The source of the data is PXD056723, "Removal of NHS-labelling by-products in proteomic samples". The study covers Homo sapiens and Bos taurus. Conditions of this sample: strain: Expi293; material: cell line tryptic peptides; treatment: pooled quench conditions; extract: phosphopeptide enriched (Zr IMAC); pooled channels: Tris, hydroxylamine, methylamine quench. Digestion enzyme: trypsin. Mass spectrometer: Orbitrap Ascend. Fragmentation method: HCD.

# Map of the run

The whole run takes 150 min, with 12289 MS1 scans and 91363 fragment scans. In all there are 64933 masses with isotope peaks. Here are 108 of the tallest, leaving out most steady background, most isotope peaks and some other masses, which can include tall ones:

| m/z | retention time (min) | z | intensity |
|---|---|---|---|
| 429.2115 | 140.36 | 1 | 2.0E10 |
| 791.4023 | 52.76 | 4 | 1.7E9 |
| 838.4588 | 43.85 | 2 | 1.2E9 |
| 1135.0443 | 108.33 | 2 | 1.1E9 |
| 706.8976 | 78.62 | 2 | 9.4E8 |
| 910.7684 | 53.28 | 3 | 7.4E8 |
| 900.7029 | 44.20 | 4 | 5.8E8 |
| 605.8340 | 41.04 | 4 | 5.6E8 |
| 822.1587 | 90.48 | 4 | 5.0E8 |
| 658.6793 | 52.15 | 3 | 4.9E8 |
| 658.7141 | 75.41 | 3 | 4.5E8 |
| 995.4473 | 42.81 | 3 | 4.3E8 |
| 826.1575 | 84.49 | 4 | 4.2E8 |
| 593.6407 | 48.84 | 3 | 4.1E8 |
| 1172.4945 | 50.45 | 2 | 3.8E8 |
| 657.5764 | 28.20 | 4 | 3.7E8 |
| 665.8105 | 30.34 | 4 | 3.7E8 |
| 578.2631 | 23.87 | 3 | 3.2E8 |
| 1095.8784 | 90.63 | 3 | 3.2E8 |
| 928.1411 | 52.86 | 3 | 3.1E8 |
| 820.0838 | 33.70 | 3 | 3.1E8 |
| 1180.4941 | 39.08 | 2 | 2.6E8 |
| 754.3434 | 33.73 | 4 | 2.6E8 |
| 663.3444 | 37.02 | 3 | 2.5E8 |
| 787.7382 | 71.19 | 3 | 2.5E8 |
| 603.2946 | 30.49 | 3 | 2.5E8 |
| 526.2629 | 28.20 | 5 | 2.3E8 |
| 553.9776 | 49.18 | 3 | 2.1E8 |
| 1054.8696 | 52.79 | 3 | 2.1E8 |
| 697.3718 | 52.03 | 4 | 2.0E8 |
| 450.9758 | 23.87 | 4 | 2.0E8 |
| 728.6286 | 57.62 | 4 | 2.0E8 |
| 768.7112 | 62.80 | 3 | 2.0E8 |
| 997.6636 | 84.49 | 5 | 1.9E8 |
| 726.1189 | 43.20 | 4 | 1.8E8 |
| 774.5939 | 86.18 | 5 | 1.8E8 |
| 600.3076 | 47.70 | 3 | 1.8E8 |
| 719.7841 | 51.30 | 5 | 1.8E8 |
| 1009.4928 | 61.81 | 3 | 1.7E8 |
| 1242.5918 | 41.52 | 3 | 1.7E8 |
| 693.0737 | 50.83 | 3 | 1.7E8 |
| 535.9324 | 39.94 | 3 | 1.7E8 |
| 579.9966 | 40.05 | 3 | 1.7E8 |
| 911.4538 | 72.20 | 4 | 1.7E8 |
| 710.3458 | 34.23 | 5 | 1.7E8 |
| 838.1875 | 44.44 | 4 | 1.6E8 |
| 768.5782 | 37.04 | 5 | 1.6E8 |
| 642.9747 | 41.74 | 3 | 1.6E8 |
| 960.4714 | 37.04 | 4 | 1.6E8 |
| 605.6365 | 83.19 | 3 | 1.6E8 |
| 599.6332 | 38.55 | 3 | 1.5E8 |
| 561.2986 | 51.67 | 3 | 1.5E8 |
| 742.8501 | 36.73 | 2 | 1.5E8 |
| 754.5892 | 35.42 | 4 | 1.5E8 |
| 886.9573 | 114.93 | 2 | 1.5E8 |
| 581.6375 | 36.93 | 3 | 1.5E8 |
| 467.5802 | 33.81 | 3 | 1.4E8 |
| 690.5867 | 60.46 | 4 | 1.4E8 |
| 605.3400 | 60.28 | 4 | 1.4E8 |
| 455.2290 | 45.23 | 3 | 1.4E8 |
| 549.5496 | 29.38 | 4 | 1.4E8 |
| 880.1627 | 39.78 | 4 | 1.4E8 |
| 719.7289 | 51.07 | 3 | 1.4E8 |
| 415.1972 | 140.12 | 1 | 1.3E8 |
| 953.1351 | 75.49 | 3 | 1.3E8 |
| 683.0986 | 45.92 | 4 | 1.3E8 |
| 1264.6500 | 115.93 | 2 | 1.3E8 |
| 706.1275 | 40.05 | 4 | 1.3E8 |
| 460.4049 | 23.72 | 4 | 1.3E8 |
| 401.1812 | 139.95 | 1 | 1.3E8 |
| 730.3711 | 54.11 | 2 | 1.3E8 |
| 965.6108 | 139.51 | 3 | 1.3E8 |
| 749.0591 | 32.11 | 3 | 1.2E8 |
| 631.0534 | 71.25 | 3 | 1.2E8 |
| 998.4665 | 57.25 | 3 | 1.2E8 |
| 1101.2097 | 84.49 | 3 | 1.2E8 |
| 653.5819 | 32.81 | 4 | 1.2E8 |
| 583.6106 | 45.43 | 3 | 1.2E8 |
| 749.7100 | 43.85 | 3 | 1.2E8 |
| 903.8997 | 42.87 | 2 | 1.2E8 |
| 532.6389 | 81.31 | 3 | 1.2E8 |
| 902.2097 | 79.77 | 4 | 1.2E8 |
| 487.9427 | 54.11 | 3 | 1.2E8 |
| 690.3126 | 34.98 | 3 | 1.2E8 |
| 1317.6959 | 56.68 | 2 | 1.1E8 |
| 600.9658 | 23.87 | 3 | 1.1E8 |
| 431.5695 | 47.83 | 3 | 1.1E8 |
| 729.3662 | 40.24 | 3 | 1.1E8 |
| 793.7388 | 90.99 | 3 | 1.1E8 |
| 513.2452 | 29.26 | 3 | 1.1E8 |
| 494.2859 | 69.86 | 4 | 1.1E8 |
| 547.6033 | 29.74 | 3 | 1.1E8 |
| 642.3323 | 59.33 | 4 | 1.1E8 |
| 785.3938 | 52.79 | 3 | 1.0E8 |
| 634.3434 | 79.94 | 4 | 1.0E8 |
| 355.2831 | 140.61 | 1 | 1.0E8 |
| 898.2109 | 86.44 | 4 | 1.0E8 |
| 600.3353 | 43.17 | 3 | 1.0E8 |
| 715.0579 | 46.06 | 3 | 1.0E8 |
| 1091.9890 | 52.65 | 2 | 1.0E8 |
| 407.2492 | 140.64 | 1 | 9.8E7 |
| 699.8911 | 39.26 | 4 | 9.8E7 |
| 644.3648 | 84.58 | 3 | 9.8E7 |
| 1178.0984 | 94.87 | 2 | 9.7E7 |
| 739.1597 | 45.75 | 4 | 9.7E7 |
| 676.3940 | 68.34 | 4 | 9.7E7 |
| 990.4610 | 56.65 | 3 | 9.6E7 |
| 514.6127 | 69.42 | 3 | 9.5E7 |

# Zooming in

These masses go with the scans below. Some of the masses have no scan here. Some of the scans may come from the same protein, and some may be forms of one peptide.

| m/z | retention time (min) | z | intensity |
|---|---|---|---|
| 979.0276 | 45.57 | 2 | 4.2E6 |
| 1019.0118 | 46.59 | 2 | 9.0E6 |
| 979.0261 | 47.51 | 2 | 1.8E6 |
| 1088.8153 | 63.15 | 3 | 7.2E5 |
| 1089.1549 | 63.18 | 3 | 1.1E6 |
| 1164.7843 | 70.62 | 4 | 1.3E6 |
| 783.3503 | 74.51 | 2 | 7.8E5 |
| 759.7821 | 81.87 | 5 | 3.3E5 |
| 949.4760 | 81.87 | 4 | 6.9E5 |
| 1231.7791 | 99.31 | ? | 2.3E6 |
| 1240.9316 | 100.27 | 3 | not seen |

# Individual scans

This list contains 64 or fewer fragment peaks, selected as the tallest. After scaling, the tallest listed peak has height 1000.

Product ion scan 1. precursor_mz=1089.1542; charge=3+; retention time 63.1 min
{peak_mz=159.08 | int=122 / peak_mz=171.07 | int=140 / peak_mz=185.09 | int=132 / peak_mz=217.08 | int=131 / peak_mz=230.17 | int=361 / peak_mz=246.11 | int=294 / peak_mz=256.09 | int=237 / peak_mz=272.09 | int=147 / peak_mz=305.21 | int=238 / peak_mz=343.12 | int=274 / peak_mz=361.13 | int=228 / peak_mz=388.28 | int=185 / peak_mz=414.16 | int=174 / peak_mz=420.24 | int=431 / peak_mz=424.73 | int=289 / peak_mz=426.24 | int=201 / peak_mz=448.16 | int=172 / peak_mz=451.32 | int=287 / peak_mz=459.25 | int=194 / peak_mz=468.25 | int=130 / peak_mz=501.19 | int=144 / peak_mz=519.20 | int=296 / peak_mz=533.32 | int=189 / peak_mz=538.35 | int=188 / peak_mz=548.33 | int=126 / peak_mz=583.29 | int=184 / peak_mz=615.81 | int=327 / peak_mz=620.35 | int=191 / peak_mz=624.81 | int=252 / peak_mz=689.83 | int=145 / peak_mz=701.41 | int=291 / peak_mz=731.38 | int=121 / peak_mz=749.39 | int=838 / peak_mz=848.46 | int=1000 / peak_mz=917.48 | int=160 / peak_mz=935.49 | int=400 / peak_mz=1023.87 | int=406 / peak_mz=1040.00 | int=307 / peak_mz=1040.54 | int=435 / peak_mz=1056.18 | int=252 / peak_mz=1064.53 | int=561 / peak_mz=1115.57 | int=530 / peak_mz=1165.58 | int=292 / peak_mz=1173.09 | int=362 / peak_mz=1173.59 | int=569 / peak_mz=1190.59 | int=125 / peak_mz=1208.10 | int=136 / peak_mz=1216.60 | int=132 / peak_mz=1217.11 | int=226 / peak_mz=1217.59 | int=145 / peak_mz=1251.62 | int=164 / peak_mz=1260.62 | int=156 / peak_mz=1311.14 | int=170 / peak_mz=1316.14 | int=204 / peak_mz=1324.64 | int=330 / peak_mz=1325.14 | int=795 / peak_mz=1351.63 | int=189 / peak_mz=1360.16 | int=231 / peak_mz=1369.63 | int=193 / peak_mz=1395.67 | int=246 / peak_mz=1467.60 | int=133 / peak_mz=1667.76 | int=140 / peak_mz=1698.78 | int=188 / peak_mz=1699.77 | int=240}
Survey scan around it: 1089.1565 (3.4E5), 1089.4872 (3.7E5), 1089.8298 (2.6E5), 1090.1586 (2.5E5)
Proposed sequence: (tmtpro)-DLSEVSETTESTDVK(tmtpro)DSSEASDS(ph)AS isolated at M+1 (0.55); (tmtpro)-DLSEVSETTESTDVK(tmtpro)DSSEASDSAS(ph) isolated at M+1 (0.35); (tmtpro)-DLSEVSETTESTDVK(tmtpro)DSSEAS(ph)DSAS isolated at M+1 (0.10)
Fragment assignments for the first candidate:
{peak_mz=159.08 | int=122 | label=y2-H2O / peak_mz=171.07 | int=140 | label=? / peak_mz=185.09 | int=132 | label=? / peak_mz=217.08 | int=131 | label=internal-SE / peak_mz=230.17 | int=361 | label=? / peak_mz=246.11 | int=294 | label=y3-H3PO4 / peak_mz=256.09 | int=237 | label=? / peak_mz=272.09 | int=147 | label=? / peak_mz=305.21 | int=238 | label=cleaved tag / peak_mz=343.12 | int=274 | label=? / peak_mz=361.13 | int=228 | label=y4-H3PO4 / peak_mz=388.28 | int=185 | label=? / peak_mz=414.16 | int=174 | label=? / peak_mz=420.24 | int=431 | label=b1 / peak_mz=424.73 | int=289 | label=? / peak_mz=426.24 | int=201 | label=? / peak_mz=448.16 | int=172 | label=y5-H3PO4 / peak_mz=451.32 | int=287 | label=? / peak_mz=459.25 | int=194 | label=? / peak_mz=468.25 | int=130 | label=? / peak_mz=501.19 | int=144 | label=? / peak_mz=519.20 | int=296 | label=y6-H3PO4 / peak_mz=533.32 | int=189 | label=b2 / peak_mz=538.35 | int=188 | label=? / peak_mz=548.33 | int=126 | label=internal-K(tmtpro)D / peak_mz=583.29 | int=184 | label=? / peak_mz=615.81 | int=327 | label=? / peak_mz=620.35 | int=191 | label=b3 / peak_mz=624.81 | int=252 | label=? / peak_mz=689.83 | int=145 | label=? / peak_mz=701.41 | int=291 | label=? / peak_mz=731.38 | int=121 | label=b4-H2O / peak_mz=749.39 | int=838 | label=b4 / peak_mz=848.46 | int=1000 | label=b5 / peak_mz=917.48 | int=160 | label=b6-H2O / peak_mz=935.49 | int=400 | label=b6 / peak_mz=1023.87 | int=406 | label=? / peak_mz=1040.00 | int=307 | label=? / peak_mz=1040.54 | int=435 | label=? / peak_mz=1056.18 | int=252 | label=? / peak_mz=1064.53 | int=561 | label=b7 / peak_mz=1115.57 | int=530 | label=b15^2 / peak_mz=1165.58 | int=292 | label=b8 / peak_mz=1173.09 | int=362 | label=b16^2 / peak_mz=1173.59 | int=569 | label=b16^2 M+1 / peak_mz=1190.59 | int=125 | label=? / peak_mz=1208.10 | int=136 | label=b17-NH3^2 / peak_mz=1216.60 | int=132 | label=b17^2 / peak_mz=1217.11 | int=226 | label=b17^2 M+1 / peak_mz=1217.59 | int=145 | label=? / peak_mz=1251.62 | int=164 | label=? / peak_mz=1260.62 | int=156 | label=? / peak_mz=1311.14 | int=170 | label=? / peak_mz=1316.14 | int=204 | label=b19-NH3^2 / peak_mz=1324.64 | int=330 | label=b19^2 / peak_mz=1325.14 | int=795 | label=b19^2 M+1 / peak_mz=1351.63 | int=189 | label=b20-NH3^2 / peak_mz=1360.16 | int=231 | label=b20^2 / peak_mz=1369.63 | int=193 | label=y11-H3PO4 / peak_mz=1395.67 | int=246 | label=b10 / peak_mz=1467.60 | int=133 | label=y11 / peak_mz=1667.76 | int=140 | label=? / peak_mz=1698.78 | int=188 | label=b13 / peak_mz=1699.77 | int=240 | label=b13 M+1}

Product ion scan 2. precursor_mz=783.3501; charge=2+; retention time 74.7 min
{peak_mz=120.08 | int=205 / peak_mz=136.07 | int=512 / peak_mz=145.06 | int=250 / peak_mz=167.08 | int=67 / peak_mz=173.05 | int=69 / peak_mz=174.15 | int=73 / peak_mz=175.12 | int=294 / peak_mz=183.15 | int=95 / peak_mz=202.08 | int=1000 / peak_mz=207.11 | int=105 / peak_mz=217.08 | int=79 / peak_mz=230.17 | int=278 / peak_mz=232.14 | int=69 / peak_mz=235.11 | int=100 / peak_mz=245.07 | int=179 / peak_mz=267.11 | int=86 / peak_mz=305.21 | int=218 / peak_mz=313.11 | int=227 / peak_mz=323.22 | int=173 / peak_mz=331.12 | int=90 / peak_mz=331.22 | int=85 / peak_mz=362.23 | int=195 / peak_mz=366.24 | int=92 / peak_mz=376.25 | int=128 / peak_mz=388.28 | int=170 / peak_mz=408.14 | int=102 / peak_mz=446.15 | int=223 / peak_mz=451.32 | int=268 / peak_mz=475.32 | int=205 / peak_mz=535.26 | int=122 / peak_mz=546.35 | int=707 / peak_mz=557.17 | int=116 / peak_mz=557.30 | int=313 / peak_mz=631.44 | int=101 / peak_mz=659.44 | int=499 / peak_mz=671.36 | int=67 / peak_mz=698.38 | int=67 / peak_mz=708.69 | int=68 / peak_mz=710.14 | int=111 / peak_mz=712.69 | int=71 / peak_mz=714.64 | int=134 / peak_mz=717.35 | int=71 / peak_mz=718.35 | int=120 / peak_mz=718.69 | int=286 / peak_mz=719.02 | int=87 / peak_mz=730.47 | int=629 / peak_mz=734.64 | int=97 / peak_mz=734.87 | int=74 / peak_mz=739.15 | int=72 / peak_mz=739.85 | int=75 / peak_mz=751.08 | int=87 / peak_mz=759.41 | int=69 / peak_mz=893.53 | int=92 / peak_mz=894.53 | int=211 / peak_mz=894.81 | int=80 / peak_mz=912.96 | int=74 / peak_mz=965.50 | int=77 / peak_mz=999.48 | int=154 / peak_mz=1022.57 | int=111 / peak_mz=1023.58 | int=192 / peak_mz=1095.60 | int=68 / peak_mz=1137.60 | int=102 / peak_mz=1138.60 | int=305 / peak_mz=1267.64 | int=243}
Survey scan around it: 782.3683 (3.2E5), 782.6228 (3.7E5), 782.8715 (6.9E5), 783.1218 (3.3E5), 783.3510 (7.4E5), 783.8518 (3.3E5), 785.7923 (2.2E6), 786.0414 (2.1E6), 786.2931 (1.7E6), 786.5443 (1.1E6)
Proposed sequence: (tmtpro)-GIAIAYEDEGS(ph)G (0.99)
Fragment assignments:
{peak_mz=120.08 | int=205 | label=? / peak_mz=136.07 | int=512 | label=imm. Y / peak_mz=145.06 | int=250 | label=y2-H3PO4 / peak_mz=167.08 | int=67 | label=? / peak_mz=173.05 | int=69 | label=? / peak_mz=174.15 | int=73 | label=? / peak_mz=175.12 | int=294 | label=? / peak_mz=183.15 | int=95 | label=? / peak_mz=202.08 | int=1000 | label=y3-H3PO4 / peak_mz=207.11 | int=105 | label=internal-AY-CO / peak_mz=217.08 | int=79 | label=internal-ED-CO / peak_mz=230.17 | int=278 | label=? / peak_mz=232.14 | int=69 | label=? / peak_mz=235.11 | int=100 | label=internal-AY / peak_mz=245.07 | int=179 | label=internal-ED / peak_mz=267.11 | int=86 | label=? / peak_mz=305.21 | int=218 | label=cleaved tag / peak_mz=313.11 | int=227 | label=? / peak_mz=323.22 | int=173 | label=? / peak_mz=331.12 | int=90 | label=y4-H3PO4 / peak_mz=331.22 | int=85 | label=? / peak_mz=362.23 | int=195 | label=b1 / peak_mz=366.24 | int=92 | label=? / peak_mz=376.25 | int=128 | label=? / peak_mz=388.28 | int=170 | label=? / peak_mz=408.14 | int=102 | label=internal-YED / peak_mz=446.15 | int=223 | label=y5-H3PO4 / peak_mz=451.32 | int=268 | label=? / peak_mz=475.32 | int=205 | label=b2 / peak_mz=535.26 | int=122 | label=? / peak_mz=546.35 | int=707 | label=b3 / peak_mz=557.17 | int=116 | label=? / peak_mz=557.30 | int=313 | label=? / peak_mz=631.44 | int=101 | label=a4 / peak_mz=659.44 | int=499 | label=b4 / peak_mz=671.36 | int=67 | label=? / peak_mz=698.38 | int=67 | label=? / peak_mz=708.69 | int=68 | label=? / peak_mz=710.14 | int=111 | label=? / peak_mz=712.69 | int=71 | label=? / peak_mz=714.64 | int=134 | label=? / peak_mz=717.35 | int=71 | label=? / peak_mz=718.35 | int=120 | label=? / peak_mz=718.69 | int=286 | label=? / peak_mz=719.02 | int=87 | label=? / peak_mz=730.47 | int=629 | label=b5 / peak_mz=734.64 | int=97 | label=? / peak_mz=734.87 | int=74 | label=? / peak_mz=739.15 | int=72 | label=? / peak_mz=739.85 | int=75 | label=? / peak_mz=751.08 | int=87 | label=? / peak_mz=759.41 | int=69 | label=? / peak_mz=893.53 | int=92 | label=b6 / peak_mz=894.53 | int=211 | label=? / peak_mz=894.81 | int=80 | label=? / peak_mz=912.96 | int=74 | label=? / peak_mz=965.50 | int=77 | label=? / peak_mz=999.48 | int=154 | label=? / peak_mz=1022.57 | int=111 | label=b7 / peak_mz=1023.58 | int=192 | label=? / peak_mz=1095.60 | int=68 | label=? / peak_mz=1137.60 | int=102 | label=b8 / peak_mz=1138.60 | int=305 | label=? / peak_mz=1267.64 | int=243 | label=?}

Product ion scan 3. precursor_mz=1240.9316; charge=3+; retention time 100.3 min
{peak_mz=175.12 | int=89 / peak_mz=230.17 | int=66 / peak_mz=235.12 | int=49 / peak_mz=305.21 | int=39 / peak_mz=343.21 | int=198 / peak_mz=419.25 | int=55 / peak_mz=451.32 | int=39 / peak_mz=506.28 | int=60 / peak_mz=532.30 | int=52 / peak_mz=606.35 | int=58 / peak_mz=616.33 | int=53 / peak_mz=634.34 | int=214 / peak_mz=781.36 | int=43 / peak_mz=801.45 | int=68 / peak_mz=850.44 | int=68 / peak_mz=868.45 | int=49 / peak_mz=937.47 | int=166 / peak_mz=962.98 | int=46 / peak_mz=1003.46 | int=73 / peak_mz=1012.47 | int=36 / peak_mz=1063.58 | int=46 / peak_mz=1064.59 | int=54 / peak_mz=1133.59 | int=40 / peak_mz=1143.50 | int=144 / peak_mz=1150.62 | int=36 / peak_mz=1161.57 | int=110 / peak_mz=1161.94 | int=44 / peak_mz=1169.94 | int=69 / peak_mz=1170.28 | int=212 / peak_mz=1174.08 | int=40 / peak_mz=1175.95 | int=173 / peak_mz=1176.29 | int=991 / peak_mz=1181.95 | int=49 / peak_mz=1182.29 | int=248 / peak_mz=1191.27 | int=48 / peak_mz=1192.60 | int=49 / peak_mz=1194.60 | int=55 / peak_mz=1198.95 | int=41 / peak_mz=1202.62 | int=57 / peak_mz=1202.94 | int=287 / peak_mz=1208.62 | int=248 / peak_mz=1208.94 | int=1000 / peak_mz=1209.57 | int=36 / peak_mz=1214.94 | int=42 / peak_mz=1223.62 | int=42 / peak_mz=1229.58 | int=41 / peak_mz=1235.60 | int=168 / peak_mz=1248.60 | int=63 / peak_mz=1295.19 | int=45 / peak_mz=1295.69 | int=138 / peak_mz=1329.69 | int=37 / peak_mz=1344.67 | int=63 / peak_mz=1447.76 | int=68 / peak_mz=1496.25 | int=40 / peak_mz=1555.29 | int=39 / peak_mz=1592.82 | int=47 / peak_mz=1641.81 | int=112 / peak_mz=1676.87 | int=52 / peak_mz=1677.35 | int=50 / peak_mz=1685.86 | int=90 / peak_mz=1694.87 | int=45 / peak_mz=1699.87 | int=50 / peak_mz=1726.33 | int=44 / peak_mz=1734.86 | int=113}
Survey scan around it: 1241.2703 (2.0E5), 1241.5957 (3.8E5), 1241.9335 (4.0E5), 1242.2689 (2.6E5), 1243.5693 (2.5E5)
Proposed sequence: no peptide assigned

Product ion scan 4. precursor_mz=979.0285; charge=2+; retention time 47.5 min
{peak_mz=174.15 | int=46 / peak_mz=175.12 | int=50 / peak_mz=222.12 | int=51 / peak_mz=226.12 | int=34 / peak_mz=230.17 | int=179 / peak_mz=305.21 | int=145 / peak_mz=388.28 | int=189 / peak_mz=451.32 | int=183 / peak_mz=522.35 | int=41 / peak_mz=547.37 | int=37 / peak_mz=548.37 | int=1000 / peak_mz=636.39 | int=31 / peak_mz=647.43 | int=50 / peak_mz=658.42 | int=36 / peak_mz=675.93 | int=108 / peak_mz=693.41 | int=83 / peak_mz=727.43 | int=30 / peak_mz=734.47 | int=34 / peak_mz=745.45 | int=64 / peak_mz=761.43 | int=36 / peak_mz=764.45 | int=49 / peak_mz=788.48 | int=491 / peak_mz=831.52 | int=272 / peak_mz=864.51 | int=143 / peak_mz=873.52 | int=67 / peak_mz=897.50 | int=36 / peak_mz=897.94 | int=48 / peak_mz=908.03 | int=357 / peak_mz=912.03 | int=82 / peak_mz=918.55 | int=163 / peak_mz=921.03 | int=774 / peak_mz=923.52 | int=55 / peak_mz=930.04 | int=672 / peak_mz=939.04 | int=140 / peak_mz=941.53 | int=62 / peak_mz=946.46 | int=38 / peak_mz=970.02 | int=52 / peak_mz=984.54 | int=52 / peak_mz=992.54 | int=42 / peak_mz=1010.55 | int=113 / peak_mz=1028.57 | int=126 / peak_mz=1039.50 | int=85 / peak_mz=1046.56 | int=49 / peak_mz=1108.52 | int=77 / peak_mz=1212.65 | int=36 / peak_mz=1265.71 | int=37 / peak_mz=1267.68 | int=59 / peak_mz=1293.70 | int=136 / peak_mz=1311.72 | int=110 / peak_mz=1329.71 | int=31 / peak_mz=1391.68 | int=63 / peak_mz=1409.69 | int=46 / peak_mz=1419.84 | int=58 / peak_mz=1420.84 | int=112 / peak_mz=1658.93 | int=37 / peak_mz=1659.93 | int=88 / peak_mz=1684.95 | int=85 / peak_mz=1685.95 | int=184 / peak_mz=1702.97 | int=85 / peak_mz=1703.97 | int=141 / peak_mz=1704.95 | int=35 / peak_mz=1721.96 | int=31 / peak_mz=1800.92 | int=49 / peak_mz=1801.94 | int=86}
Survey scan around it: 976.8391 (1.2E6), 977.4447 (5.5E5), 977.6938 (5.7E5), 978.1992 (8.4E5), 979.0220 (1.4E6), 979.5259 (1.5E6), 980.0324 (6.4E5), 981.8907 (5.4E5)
Proposed sequence: (ac)-ATS(ph)PQK(tmtpro)SPSVPK(tmtpro) (0.90); (ac)-AT(ph)SPQK(tmtpro)SPSVPK(tmtpro) (0.05)
Fragment assignments for the first candidate:
{peak_mz=174.15 | int=46 | label=? / peak_mz=175.12 | int=50 | label=? / peak_mz=222.12 | int=51 | label=? / peak_mz=226.12 | int=34 | label=internal-PQ / peak_mz=230.17 | int=179 | label=? / peak_mz=305.21 | int=145 | label=cleaved tag / peak_mz=388.28 | int=189 | label=? / peak_mz=451.32 | int=183 | label=y1 / peak_mz=522.35 | int=41 | label=? / peak_mz=547.37 | int=37 | label=? / peak_mz=548.37 | int=1000 | label=y2 / peak_mz=636.39 | int=31 | label=? / peak_mz=647.43 | int=50 | label=y3 / peak_mz=658.42 | int=36 | label=internal-PQK(tmtpro) / peak_mz=675.93 | int=108 | label=y7^2 / peak_mz=693.41 | int=83 | label=? / peak_mz=727.43 | int=30 | label=? / peak_mz=734.47 | int=34 | label=y4 / peak_mz=745.45 | int=64 | label=internal-PQK(tmtpro)S / peak_mz=761.43 | int=36 | label=? / peak_mz=764.45 | int=49 | label=? / peak_mz=788.48 | int=491 | label=y9^2 / peak_mz=831.52 | int=272 | label=y5 / peak_mz=864.51 | int=143 | label=? / peak_mz=873.52 | int=67 | label=y11-H3PO4^2 / peak_mz=897.50 | int=36 | label=? / peak_mz=897.94 | int=48 | label=? / peak_mz=908.03 | int=357 | label=? / peak_mz=912.03 | int=82 | label=? / peak_mz=918.55 | int=163 | label=y6 / peak_mz=921.03 | int=774 | label=? / peak_mz=923.52 | int=55 | label=? / peak_mz=930.04 | int=672 | label=p-H3PO4^2 / peak_mz=939.04 | int=140 | label=? / peak_mz=941.53 | int=62 | label=b6-H3PO4 / peak_mz=946.46 | int=38 | label=? / peak_mz=970.02 | int=52 | label=p-H2O^2 / peak_mz=984.54 | int=52 | label=? / peak_mz=992.54 | int=42 | label=? / peak_mz=1010.55 | int=113 | label=? / peak_mz=1028.57 | int=126 | label=b7-H3PO4 / peak_mz=1039.50 | int=85 | label=b6 / peak_mz=1046.56 | int=49 | label=? / peak_mz=1108.52 | int=77 | label=b7-H2O / peak_mz=1212.65 | int=36 | label=b9-H3PO4 / peak_mz=1265.71 | int=37 | label=? / peak_mz=1267.68 | int=59 | label=? / peak_mz=1293.70 | int=136 | label=? / peak_mz=1311.72 | int=110 | label=b10-H3PO4 / peak_mz=1329.71 | int=31 | label=? / peak_mz=1391.68 | int=63 | label=b10-H2O / peak_mz=1409.69 | int=46 | label=b10 / peak_mz=1419.84 | int=58 | label=? / peak_mz=1420.84 | int=112 | label=? / peak_mz=1658.93 | int=37 | label=? / peak_mz=1659.93 | int=88 | label=? / peak_mz=1684.95 | int=85 | label=? / peak_mz=1685.95 | int=184 | label=? / peak_mz=1702.97 | int=85 | label=? / peak_mz=1703.97 | int=141 | label=? / peak_mz=1704.95 | int=35 | label=? / peak_mz=1721.96 | int=31 | label=? / peak_mz=1800.92 | int=49 | label=? / peak_mz=1801.94 | int=86 | label=?}

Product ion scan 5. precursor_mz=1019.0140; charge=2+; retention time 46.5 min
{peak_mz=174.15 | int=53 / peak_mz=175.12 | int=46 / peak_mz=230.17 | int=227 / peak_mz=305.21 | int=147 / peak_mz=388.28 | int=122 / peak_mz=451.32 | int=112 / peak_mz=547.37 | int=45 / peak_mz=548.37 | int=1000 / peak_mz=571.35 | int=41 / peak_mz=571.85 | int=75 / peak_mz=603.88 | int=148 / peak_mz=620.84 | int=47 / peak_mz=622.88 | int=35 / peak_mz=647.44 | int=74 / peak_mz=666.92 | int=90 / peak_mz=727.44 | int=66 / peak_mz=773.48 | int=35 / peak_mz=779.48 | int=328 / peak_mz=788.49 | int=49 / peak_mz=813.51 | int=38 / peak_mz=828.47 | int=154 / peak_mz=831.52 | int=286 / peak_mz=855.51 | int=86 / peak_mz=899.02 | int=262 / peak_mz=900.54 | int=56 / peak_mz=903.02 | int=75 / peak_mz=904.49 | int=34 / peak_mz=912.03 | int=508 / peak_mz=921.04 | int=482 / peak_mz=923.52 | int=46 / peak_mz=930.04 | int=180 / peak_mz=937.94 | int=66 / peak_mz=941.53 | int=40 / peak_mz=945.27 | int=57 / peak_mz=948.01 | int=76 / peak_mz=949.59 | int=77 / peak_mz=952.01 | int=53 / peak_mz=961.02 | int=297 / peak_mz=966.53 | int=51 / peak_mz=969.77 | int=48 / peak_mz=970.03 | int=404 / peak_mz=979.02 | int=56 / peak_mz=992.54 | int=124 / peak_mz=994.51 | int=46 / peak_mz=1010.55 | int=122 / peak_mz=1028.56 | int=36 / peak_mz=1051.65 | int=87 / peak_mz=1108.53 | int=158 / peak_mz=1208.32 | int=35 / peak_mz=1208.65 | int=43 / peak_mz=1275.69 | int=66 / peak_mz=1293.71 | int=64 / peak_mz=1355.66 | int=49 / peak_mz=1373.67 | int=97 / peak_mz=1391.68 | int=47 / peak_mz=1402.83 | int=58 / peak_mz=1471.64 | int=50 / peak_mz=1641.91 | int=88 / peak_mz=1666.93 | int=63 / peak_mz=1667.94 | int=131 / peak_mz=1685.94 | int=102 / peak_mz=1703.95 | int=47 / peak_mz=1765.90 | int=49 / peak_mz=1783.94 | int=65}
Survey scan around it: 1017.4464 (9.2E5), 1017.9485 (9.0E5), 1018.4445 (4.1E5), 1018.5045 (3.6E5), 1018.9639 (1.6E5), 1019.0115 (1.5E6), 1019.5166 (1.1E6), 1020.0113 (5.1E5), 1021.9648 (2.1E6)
Relative to scan 4, the neutral mass is about 79.97 Da heavier. The peaks in common include that scan's y1, y2, y3 and y5. Shifted by that mass, divided by the ion's charge: that scan's y9^2 to 828.47.
Proposed sequence: (ac)-ATS(ph)PQK(tmtpro)S(ph)PSVPK(tmtpro) (0.90); (ac)-AT(ph)SPQK(tmtpro)S(ph)PSVPK(tmtpro) (0.05)
Fragment assignments for the first candidate:
{peak_mz=174.15 | int=53 | label=? / peak_mz=175.12 | int=46 | label=? / peak_mz=230.17 | int=227 | label=? / peak_mz=305.21 | int=147 | label=cleaved tag / peak_mz=388.28 | int=122 | label=? / peak_mz=451.32 | int=112 | label=y1 / peak_mz=547.37 | int=45 | label=? / peak_mz=548.37 | int=1000 | label=y2 / peak_mz=571.35 | int=41 | label=? / peak_mz=571.85 | int=75 | label=? / peak_mz=603.88 | int=148 | label=? / peak_mz=620.84 | int=47 | label=? / peak_mz=622.88 | int=35 | label=? / peak_mz=647.44 | int=74 | label=y3 / peak_mz=666.92 | int=90 | label=y7-H3PO4^2 / peak_mz=727.44 | int=66 | label=? / peak_mz=773.48 | int=35 | label=? / peak_mz=779.48 | int=328 | label=y9-H3PO4^2 / peak_mz=788.49 | int=49 | label=? / peak_mz=813.51 | int=38 | label=y5-H2O / peak_mz=828.47 | int=154 | label=y9^2 / peak_mz=831.52 | int=286 | label=y5 / peak_mz=855.51 | int=86 | label=? / peak_mz=899.02 | int=262 | label=? / peak_mz=900.54 | int=56 | label=y6-H3PO4 / peak_mz=903.02 | int=75 | label=? / peak_mz=904.49 | int=34 | label=? / peak_mz=912.03 | int=508 | label=? / peak_mz=921.04 | int=482 | label=? / peak_mz=923.52 | int=46 | label=? / peak_mz=930.04 | int=180 | label=? / peak_mz=937.94 | int=66 | label=? / peak_mz=941.53 | int=40 | label=b6-H3PO4 / peak_mz=945.27 | int=57 | label=? / peak_mz=948.01 | int=76 | label=? / peak_mz=949.59 | int=77 | label=? / peak_mz=952.01 | int=53 | label=? / peak_mz=961.02 | int=297 | label=? / peak_mz=966.53 | int=51 | label=? / peak_mz=969.77 | int=48 | label=? / peak_mz=970.03 | int=404 | label=p-H3PO4^2 / peak_mz=979.02 | int=56 | label=? / peak_mz=992.54 | int=124 | label=? / peak_mz=994.51 | int=46 | label=? / peak_mz=1010.55 | int=122 | label=? / peak_mz=1028.56 | int=36 | label=? / peak_mz=1051.65 | int=87 | label=? / peak_mz=1108.53 | int=158 | label=b7-H3PO4 / peak_mz=1208.32 | int=35 | label=? / peak_mz=1208.65 | int=43 | label=? / peak_mz=1275.69 | int=66 | label=? / peak_mz=1293.71 | int=64 | label=? / peak_mz=1355.66 | int=49 | label=? / peak_mz=1373.67 | int=97 | label=? / peak_mz=1391.68 | int=47 | label=b10-H3PO4 / peak_mz=1402.83 | int=58 | label=? / peak_mz=1471.64 | int=50 | label=b10-H2O / peak_mz=1641.91 | int=88 | label=? / peak_mz=1666.93 | int=63 | label=? / peak_mz=1667.94 | int=131 | label=? / peak_mz=1685.94 | int=102 | label=? / peak_mz=1703.95 | int=47 | label=? / peak_mz=1765.90 | int=49 | label=? / peak_mz=1783.94 | int=65 | label=?}

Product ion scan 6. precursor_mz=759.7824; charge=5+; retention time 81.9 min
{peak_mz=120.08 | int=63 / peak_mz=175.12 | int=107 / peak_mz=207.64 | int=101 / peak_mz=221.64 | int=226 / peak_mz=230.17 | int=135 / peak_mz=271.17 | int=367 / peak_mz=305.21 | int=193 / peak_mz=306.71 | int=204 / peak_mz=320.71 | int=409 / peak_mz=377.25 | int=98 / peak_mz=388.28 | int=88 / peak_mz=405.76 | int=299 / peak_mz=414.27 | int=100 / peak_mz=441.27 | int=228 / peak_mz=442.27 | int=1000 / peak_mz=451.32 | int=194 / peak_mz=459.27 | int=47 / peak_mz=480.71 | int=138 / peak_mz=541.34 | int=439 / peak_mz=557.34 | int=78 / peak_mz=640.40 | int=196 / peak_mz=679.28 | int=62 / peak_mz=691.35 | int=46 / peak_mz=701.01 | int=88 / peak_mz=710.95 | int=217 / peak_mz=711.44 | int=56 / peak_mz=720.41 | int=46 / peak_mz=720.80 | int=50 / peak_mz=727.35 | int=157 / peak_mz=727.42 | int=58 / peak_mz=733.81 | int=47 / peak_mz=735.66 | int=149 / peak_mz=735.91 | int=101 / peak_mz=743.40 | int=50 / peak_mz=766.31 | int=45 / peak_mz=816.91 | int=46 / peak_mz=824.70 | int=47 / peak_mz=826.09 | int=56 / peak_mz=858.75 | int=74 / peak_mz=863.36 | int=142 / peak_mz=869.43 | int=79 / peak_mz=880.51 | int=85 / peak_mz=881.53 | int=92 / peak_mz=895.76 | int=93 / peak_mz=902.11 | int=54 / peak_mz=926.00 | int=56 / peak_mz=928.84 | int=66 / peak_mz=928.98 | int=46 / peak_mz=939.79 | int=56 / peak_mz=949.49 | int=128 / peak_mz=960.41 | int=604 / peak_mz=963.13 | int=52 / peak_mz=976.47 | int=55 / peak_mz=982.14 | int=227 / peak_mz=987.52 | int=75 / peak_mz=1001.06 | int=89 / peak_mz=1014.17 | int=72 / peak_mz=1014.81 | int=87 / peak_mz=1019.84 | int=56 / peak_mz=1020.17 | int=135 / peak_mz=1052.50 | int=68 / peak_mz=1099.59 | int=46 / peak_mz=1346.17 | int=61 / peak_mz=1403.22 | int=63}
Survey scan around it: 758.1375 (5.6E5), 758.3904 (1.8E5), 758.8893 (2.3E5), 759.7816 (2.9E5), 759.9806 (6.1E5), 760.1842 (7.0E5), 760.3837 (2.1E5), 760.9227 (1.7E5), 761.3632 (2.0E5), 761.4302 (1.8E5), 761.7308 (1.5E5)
Proposed sequence: (tmtpro)-HVVLGAIENK(tmtpro)VES(ph)K(tmtpro)GNS(ph)PPSSGEAC(cam)R (0.99)
Fragment assignments:
{peak_mz=120.08 | int=63 | label=? / peak_mz=175.12 | int=107 | label=y1 / peak_mz=207.64 | int=101 | label=? / peak_mz=221.64 | int=226 | label=b1^2 / peak_mz=230.17 | int=135 | label=? / peak_mz=271.17 | int=367 | label=b2^2 / peak_mz=305.21 | int=193 | label=cleaved tag / peak_mz=306.71 | int=204 | label=? / peak_mz=320.71 | int=409 | label=b3^2 / peak_mz=377.25 | int=98 | label=b4^2 / peak_mz=388.28 | int=88 | label=? / peak_mz=405.76 | int=299 | label=b5^2 / peak_mz=414.27 | int=100 | label=a1 / peak_mz=441.27 | int=228 | label=b6^2 / peak_mz=442.27 | int=1000 | label=b1 / peak_mz=451.32 | int=194 | label=? / peak_mz=459.27 | int=47 | label=? / peak_mz=480.71 | int=138 | label=y9^2 / peak_mz=541.34 | int=439 | label=b2 / peak_mz=557.34 | int=78 | label=b10^3 / peak_mz=640.40 | int=196 | label=b3 / peak_mz=679.28 | int=62 | label=y6 / peak_mz=691.35 | int=46 | label=? / peak_mz=701.01 | int=88 | label=? / peak_mz=710.95 | int=217 | label=? / peak_mz=711.44 | int=56 | label=? / peak_mz=720.41 | int=46 | label=? / peak_mz=720.80 | int=50 | label=? / peak_mz=727.35 | int=157 | label=? / peak_mz=727.42 | int=58 | label=? / peak_mz=733.81 | int=47 | label=? / peak_mz=735.66 | int=149 | label=? / peak_mz=735.91 | int=101 | label=? / peak_mz=743.40 | int=50 | label=? / peak_mz=766.31 | int=45 | label=y7 / peak_mz=816.91 | int=46 | label=y13-H3PO4^2 / peak_mz=824.70 | int=47 | label=? / peak_mz=826.09 | int=56 | label=? / peak_mz=858.75 | int=74 | label=? / peak_mz=863.36 | int=142 | label=y8 / peak_mz=869.43 | int=79 | label=? / peak_mz=880.51 | int=85 | label=? / peak_mz=881.53 | int=92 | label=? / peak_mz=895.76 | int=93 | label=? / peak_mz=902.11 | int=54 | label=? / peak_mz=926.00 | int=56 | label=? / peak_mz=928.84 | int=66 | label=? / peak_mz=928.98 | int=46 | label=? / peak_mz=939.79 | int=56 | label=? / peak_mz=949.49 | int=128 | label=? / peak_mz=960.41 | int=604 | label=y9 / peak_mz=963.13 | int=52 | label=? / peak_mz=976.47 | int=55 | label=? / peak_mz=982.14 | int=227 | label=? / peak_mz=987.52 | int=75 | label=? / peak_mz=1001.06 | int=89 | label=? / peak_mz=1014.17 | int=72 | label=? / peak_mz=1014.81 | int=87 | label=y22^3 / peak_mz=1019.84 | int=56 | label=? / peak_mz=1020.17 | int=135 | label=? / peak_mz=1052.50 | int=68 | label=y23^3 / peak_mz=1099.59 | int=46 | label=? / peak_mz=1346.17 | int=61 | label=? / peak_mz=1403.22 | int=63 | label=?}

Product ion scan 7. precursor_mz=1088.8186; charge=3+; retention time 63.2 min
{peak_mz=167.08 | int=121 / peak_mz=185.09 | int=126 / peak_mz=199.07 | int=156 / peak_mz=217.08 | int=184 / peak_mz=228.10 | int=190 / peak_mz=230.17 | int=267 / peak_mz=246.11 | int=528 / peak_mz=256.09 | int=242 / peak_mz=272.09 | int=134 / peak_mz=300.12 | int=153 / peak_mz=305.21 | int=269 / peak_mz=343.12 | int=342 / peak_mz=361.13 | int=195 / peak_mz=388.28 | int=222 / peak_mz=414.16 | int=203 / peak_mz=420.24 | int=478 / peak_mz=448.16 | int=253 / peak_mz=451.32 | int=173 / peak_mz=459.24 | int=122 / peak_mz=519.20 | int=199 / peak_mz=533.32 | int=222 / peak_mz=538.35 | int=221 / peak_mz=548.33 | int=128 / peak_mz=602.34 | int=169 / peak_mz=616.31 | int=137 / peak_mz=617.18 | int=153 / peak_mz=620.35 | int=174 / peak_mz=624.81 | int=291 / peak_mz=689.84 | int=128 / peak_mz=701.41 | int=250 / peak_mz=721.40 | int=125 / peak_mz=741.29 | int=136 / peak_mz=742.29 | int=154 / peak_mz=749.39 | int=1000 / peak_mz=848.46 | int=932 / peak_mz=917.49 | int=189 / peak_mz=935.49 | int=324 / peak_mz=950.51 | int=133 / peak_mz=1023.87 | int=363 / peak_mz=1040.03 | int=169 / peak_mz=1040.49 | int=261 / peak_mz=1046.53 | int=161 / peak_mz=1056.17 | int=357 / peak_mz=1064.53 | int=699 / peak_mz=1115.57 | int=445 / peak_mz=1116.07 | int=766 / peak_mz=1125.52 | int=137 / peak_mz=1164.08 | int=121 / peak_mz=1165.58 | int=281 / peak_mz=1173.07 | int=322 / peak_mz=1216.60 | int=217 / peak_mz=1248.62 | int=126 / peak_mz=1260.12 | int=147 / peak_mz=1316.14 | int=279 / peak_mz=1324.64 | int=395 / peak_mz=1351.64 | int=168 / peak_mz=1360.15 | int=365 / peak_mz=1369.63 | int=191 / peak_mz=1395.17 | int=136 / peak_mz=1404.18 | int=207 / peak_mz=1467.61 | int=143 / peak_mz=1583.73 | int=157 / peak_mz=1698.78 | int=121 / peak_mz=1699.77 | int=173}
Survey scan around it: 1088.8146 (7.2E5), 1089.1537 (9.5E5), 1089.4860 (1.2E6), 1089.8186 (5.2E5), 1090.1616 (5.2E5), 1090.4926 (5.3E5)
Proposed sequence: (tmtpro)-DLSEVSETTESTDVK(tmtpro)DSSEASDS(ph)AS (0.75); (tmtpro)-DLSEVSETTESTDVK(tmtpro)DSSEASDSAS(ph) (0.20)
Fragment assignments for the first candidate:
{peak_mz=167.08 | int=121 | label=? / peak_mz=185.09 | int=126 | label=? / peak_mz=199.07 | int=156 | label=internal-SE-H2O / peak_mz=217.08 | int=184 | label=internal-SE / peak_mz=228.10 | int=190 | label=? / peak_mz=230.17 | int=267 | label=? / peak_mz=246.11 | int=528 | label=y3-H3PO4 / peak_mz=256.09 | int=242 | label=? / peak_mz=272.09 | int=134 | label=? / peak_mz=300.12 | int=153 | label=? / peak_mz=305.21 | int=269 | label=cleaved tag / peak_mz=343.12 | int=342 | label=? / peak_mz=361.13 | int=195 | label=y4-H3PO4 / peak_mz=388.28 | int=222 | label=? / peak_mz=414.16 | int=203 | label=? / peak_mz=420.24 | int=478 | label=b1 / peak_mz=448.16 | int=253 | label=y5-H3PO4 / peak_mz=451.32 | int=173 | label=? / peak_mz=459.24 | int=122 | label=? / peak_mz=519.20 | int=199 | label=y6-H3PO4 / peak_mz=533.32 | int=222 | label=b2 / peak_mz=538.35 | int=221 | label=? / peak_mz=548.33 | int=128 | label=internal-K(tmtpro)D / peak_mz=602.34 | int=169 | label=b3-H2O / peak_mz=616.31 | int=137 | label=? / peak_mz=617.18 | int=153 | label=y6 / peak_mz=620.35 | int=174 | label=b3 / peak_mz=624.81 | int=291 | label=? / peak_mz=689.84 | int=128 | label=? / peak_mz=701.41 | int=250 | label=? / peak_mz=721.40 | int=125 | label=a4 / peak_mz=741.29 | int=136 | label=? / peak_mz=742.29 | int=154 | label=? / peak_mz=749.39 | int=1000 | label=b4 / peak_mz=848.46 | int=932 | label=b5 / peak_mz=917.49 | int=189 | label=b6-H2O / peak_mz=935.49 | int=324 | label=b6 / peak_mz=950.51 | int=133 | label=? / peak_mz=1023.87 | int=363 | label=? / peak_mz=1040.03 | int=169 | label=? / peak_mz=1040.49 | int=261 | label=? / peak_mz=1046.53 | int=161 | label=b7-H2O / peak_mz=1056.17 | int=357 | label=? / peak_mz=1064.53 | int=699 | label=b7 / peak_mz=1115.57 | int=445 | label=b15^2 / peak_mz=1116.07 | int=766 | label=b15^2 M+1 / peak_mz=1125.52 | int=137 | label=? / peak_mz=1164.08 | int=121 | label=b16-H2O^2 / peak_mz=1165.58 | int=281 | label=b8 / peak_mz=1173.07 | int=322 | label=? / peak_mz=1216.60 | int=217 | label=b17^2 / peak_mz=1248.62 | int=126 | label=b9-H2O / peak_mz=1260.12 | int=147 | label=b18^2 / peak_mz=1316.14 | int=279 | label=? / peak_mz=1324.64 | int=395 | label=b19^2 / peak_mz=1351.64 | int=168 | label=b20-NH3^2 / peak_mz=1360.15 | int=365 | label=b20^2 / peak_mz=1369.63 | int=191 | label=y11-H3PO4 / peak_mz=1395.17 | int=136 | label=b21-NH3^2 / peak_mz=1404.18 | int=207 | label=? / peak_mz=1467.61 | int=143 | label=y11 / peak_mz=1583.73 | int=157 | label=y13-H3PO4 / peak_mz=1698.78 | int=121 | label=b13 / peak_mz=1699.77 | int=173 | label=b13 M+1}

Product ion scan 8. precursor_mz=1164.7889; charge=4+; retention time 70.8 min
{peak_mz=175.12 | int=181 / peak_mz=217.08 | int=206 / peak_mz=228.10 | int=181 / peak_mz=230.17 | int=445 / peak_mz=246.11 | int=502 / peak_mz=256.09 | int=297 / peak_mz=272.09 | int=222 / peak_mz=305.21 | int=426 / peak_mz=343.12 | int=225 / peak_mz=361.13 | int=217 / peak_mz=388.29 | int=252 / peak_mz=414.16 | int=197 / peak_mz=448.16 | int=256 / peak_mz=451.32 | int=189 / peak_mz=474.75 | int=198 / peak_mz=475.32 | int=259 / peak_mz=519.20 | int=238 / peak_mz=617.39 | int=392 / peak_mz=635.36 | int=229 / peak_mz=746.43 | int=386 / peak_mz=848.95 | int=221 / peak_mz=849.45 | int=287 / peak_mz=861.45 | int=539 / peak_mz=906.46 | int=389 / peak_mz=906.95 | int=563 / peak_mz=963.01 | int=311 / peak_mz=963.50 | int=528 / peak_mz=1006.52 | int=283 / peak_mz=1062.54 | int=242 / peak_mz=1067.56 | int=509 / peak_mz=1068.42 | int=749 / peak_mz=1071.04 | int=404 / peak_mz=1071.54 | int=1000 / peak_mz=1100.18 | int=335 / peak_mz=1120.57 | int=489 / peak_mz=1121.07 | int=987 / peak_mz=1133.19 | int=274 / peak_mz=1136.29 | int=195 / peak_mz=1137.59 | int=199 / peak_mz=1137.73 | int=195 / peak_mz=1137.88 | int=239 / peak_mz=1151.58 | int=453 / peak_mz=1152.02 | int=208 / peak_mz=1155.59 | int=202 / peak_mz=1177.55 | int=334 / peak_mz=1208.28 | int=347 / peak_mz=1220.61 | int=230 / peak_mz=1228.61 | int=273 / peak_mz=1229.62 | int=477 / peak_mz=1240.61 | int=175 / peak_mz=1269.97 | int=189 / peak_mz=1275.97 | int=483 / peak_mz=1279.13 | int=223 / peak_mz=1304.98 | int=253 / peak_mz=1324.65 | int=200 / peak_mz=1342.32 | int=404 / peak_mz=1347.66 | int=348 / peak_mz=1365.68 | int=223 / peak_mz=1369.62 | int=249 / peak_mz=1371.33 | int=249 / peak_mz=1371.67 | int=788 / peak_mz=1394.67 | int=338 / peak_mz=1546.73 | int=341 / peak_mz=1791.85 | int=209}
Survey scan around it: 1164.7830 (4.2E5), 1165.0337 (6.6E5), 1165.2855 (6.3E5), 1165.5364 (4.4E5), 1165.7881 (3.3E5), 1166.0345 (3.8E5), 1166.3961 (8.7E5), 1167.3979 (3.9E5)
Proposed sequence: (tmtpro)-GLAAEDSGGDSK(tmtpro)DLSEVSETTESTDVK(tmtpro)DSSEASDS(ph)AS (0.50); (tmtpro)-GLAAEDSGGDSK(tmtpro)DLSEVSETTESTDVK(tmtpro)DSSEASDSAS(ph) (0.35); (tmtpro)-GLAAEDSGGDSK(tmtpro)DLSEVSETTESTDVK(tmtpro)DSSEAS(ph)DSAS (0.05)
Fragment assignments for the first candidate:
{peak_mz=175.12 | int=181 | label=? / peak_mz=217.08 | int=206 | label=? / peak_mz=228.10 | int=181 | label=? / peak_mz=230.17 | int=445 | label=? / peak_mz=246.11 | int=502 | label=y3-H3PO4 / peak_mz=256.09 | int=297 | label=? / peak_mz=272.09 | int=222 | label=? / peak_mz=305.21 | int=426 | label=cleaved tag / peak_mz=343.12 | int=225 | label=? / peak_mz=361.13 | int=217 | label=y4-H3PO4 / peak_mz=388.29 | int=252 | label=? / peak_mz=414.16 | int=197 | label=? / peak_mz=448.16 | int=256 | label=y5-H3PO4 / peak_mz=451.32 | int=189 | label=? / peak_mz=474.75 | int=198 | label=? / peak_mz=475.32 | int=259 | label=b2 / peak_mz=519.20 | int=238 | label=y6-H3PO4 / peak_mz=617.39 | int=392 | label=b4 / peak_mz=635.36 | int=229 | label=internal-DSK(tmtpro) / peak_mz=746.43 | int=386 | label=b5 / peak_mz=848.95 | int=221 | label=b12^2 / peak_mz=849.45 | int=287 | label=b12^2 M+1 / peak_mz=861.45 | int=539 | label=b6 / peak_mz=906.46 | int=389 | label=b13^2 / peak_mz=906.95 | int=563 | label=? / peak_mz=963.01 | int=311 | label=b14^2 / peak_mz=963.50 | int=528 | label=b14^2 M+1 / peak_mz=1006.52 | int=283 | label=b15^2 / peak_mz=1062.54 | int=242 | label=b9 / peak_mz=1067.56 | int=509 | label=? / peak_mz=1068.42 | int=749 | label=? / peak_mz=1071.04 | int=404 | label=b16^2 / peak_mz=1071.54 | int=1000 | label=b16^2 M+1 / peak_mz=1100.18 | int=335 | label=? / peak_mz=1120.57 | int=489 | label=b17^2 / peak_mz=1121.07 | int=987 | label=b17^2 M+1 / peak_mz=1133.19 | int=274 | label=? / peak_mz=1136.29 | int=195 | label=? / peak_mz=1137.59 | int=199 | label=? / peak_mz=1137.73 | int=195 | label=? / peak_mz=1137.88 | int=239 | label=? / peak_mz=1151.58 | int=453 | label=? / peak_mz=1152.02 | int=208 | label=? / peak_mz=1155.59 | int=202 | label=b18-NH3^2 / peak_mz=1177.55 | int=334 | label=b10 / peak_mz=1208.28 | int=347 | label=? / peak_mz=1220.61 | int=230 | label=? / peak_mz=1228.61 | int=273 | label=b19^2 / peak_mz=1229.62 | int=477 | label=? / peak_mz=1240.61 | int=175 | label=? / peak_mz=1269.97 | int=189 | label=? / peak_mz=1275.97 | int=483 | label=? / peak_mz=1279.13 | int=223 | label=b20^2 / peak_mz=1304.98 | int=253 | label=? / peak_mz=1324.65 | int=200 | label=? / peak_mz=1342.32 | int=404 | label=? / peak_mz=1347.66 | int=348 | label=? / peak_mz=1365.68 | int=223 | label=? / peak_mz=1369.62 | int=249 | label=y11-H3PO4 / peak_mz=1371.33 | int=249 | label=? / peak_mz=1371.67 | int=788 | label=? / peak_mz=1394.67 | int=338 | label=? / peak_mz=1546.73 | int=341 | label=? / peak_mz=1791.85 | int=209 | label=?}

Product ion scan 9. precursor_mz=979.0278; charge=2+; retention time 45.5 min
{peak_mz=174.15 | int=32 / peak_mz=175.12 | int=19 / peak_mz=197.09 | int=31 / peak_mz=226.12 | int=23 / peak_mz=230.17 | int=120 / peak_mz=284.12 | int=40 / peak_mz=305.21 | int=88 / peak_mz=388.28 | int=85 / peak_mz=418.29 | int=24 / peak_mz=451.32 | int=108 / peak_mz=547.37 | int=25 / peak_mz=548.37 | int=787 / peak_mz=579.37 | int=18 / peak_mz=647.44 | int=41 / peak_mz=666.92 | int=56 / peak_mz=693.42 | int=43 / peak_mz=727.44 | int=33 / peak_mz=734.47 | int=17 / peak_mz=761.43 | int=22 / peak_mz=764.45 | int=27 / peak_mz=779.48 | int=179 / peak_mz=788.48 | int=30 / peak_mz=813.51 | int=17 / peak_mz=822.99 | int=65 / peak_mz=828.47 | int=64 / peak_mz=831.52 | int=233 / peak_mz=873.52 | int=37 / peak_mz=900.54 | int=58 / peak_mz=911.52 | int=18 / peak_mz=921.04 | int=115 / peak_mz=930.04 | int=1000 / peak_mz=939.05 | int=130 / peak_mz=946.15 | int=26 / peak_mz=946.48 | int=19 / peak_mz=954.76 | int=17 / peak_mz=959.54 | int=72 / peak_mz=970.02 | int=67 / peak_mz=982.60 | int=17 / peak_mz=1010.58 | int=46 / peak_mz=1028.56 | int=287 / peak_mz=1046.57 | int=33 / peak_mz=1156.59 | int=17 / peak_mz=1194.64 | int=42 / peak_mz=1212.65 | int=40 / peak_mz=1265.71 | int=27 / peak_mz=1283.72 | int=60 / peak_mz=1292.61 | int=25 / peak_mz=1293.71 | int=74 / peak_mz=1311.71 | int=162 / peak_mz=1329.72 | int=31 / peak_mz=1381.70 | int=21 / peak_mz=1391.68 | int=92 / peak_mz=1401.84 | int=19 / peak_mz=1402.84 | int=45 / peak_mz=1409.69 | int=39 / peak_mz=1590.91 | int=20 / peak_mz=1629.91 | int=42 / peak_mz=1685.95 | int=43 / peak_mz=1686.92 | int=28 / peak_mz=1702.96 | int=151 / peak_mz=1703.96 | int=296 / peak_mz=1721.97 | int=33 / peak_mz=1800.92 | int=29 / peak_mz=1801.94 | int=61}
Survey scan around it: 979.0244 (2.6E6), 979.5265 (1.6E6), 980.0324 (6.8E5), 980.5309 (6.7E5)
Same precursor as scan 4, but 2 min earlier. A modification may sit on another residue here, which would move the fragments between the two sites. Shared peaks include scan 4's b10, y1, y2, y3, y4 and y5.
Proposed sequence: (ac)-ATSPQK(tmtpro)S(ph)PSVPK(tmtpro) (0.99)
Fragment assignments:
{peak_mz=174.15 | int=32 | label=? / peak_mz=175.12 | int=19 | label=? / peak_mz=197.09 | int=31 | label=b2-H2O / peak_mz=226.12 | int=23 | label=internal-PQ / peak_mz=230.17 | int=120 | label=? / peak_mz=284.12 | int=40 | label=b3-H2O / peak_mz=305.21 | int=88 | label=cleaved tag / peak_mz=388.28 | int=85 | label=? / peak_mz=418.29 | int=24 | label=? / peak_mz=451.32 | int=108 | label=y1 / peak_mz=547.37 | int=25 | label=? / peak_mz=548.37 | int=787 | label=y2 / peak_mz=579.37 | int=18 | label=? / peak_mz=647.44 | int=41 | label=y3 / peak_mz=666.92 | int=56 | label=y7-H3PO4^2 / peak_mz=693.42 | int=43 | label=? / peak_mz=727.44 | int=33 | label=? / peak_mz=734.47 | int=17 | label=y4 / peak_mz=761.43 | int=22 | label=? / peak_mz=764.45 | int=27 | label=? / peak_mz=779.48 | int=179 | label=y9-H3PO4^2 / peak_mz=788.48 | int=30 | label=? / peak_mz=813.51 | int=17 | label=y5-H2O / peak_mz=822.99 | int=65 | label=y10-H3PO4^2 / peak_mz=828.47 | int=64 | label=y9^2 / peak_mz=831.52 | int=233 | label=y5 / peak_mz=873.52 | int=37 | label=y11-H3PO4^2 / peak_mz=900.54 | int=58 | label=y6-H3PO4 / peak_mz=911.52 | int=18 | label=? / peak_mz=921.04 | int=115 | label=? / peak_mz=930.04 | int=1000 | label=p-H3PO4^2 / peak_mz=939.05 | int=130 | label=? / peak_mz=946.15 | int=26 | label=? / peak_mz=946.48 | int=19 | label=? / peak_mz=954.76 | int=17 | label=? / peak_mz=959.54 | int=72 | label=b6 / peak_mz=970.02 | int=67 | label=p-H2O^2 / peak_mz=982.60 | int=17 | label=? / peak_mz=1010.58 | int=46 | label=? / peak_mz=1028.56 | int=287 | label=b7-H3PO4 / peak_mz=1046.57 | int=33 | label=? / peak_mz=1156.59 | int=17 | label=? / peak_mz=1194.64 | int=42 | label=? / peak_mz=1212.65 | int=40 | label=b9-H3PO4 / peak_mz=1265.71 | int=27 | label=? / peak_mz=1283.72 | int=60 | label=? / peak_mz=1292.61 | int=25 | label=b9-H2O / peak_mz=1293.71 | int=74 | label=? / peak_mz=1311.71 | int=162 | label=b10-H3PO4 / peak_mz=1329.72 | int=31 | label=? / peak_mz=1381.70 | int=21 | label=a10 / peak_mz=1391.68 | int=92 | label=b10-H2O / peak_mz=1401.84 | int=19 | label=? / peak_mz=1402.84 | int=45 | label=? / peak_mz=1409.69 | int=39 | label=b10 / peak_mz=1590.91 | int=20 | label=? / peak_mz=1629.91 | int=42 | label=? / peak_mz=1685.95 | int=43 | label=? / peak_mz=1686.92 | int=28 | label=? / peak_mz=1702.96 | int=151 | label=? / peak_mz=1703.96 | int=296 | label=? / peak_mz=1721.97 | int=33 | label=? / peak_mz=1800.92 | int=29 | label=? / peak_mz=1801.94 | int=61 | label=?}

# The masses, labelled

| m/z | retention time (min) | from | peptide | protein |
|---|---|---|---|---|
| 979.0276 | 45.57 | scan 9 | (ac)-ATSPQK(tmtpro)S(ph)PSVPK(tmtpro) | PARVA |
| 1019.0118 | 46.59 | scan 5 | (ac)-ATS(ph)PQK(tmtpro)S(ph)PSVPK(tmtpro) (site uncertain) | PARVA |
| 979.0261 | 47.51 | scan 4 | (ac)-ATS(ph)PQK(tmtpro)SPSVPK(tmtpro) (site uncertain) | PARVA |
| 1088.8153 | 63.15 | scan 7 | (tmtpro)-DLSEVSETTESTDVK(tmtpro)DSSEASDS(ph)AS (site uncertain) | NAA10 |
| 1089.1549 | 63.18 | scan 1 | (tmtpro)-DLSEVSETTESTDVK(tmtpro)DSSEASDS(ph)AS isolated at M+1 (site uncertain) | NAA10 |
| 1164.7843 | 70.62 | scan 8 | (tmtpro)-GLAAEDSGGDSK(tmtpro)DLSEVSETTESTDVK(tmtpro)DSSEASDS(ph)AS (site uncertain) | NAA10 |
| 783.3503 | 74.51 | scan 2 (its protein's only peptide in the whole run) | (tmtpro)-GIAIAYEDEGS(ph)G | DPH2 (rests on one peptide) |
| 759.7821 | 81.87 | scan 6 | (tmtpro)-HVVLGAIENK(tmtpro)VES(ph)K(tmtpro)GNS(ph)PPSSGEAC(cam)R | NAA10 |
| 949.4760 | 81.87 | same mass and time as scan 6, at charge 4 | (tmtpro)-HVVLGAIENK(tmtpro)VES(ph)K(tmtpro)GNS(ph)PPSSGEAC(cam)R | NAA10 |
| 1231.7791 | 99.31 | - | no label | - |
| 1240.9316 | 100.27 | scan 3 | no label | - |

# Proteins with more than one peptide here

- Scans 1, 6, 7 and 8: 3 peptides of N-alpha-acetyltransferase 10 (NAA10, P41227). These scans cover residues 170-195 and 199-235 of its 235 residues.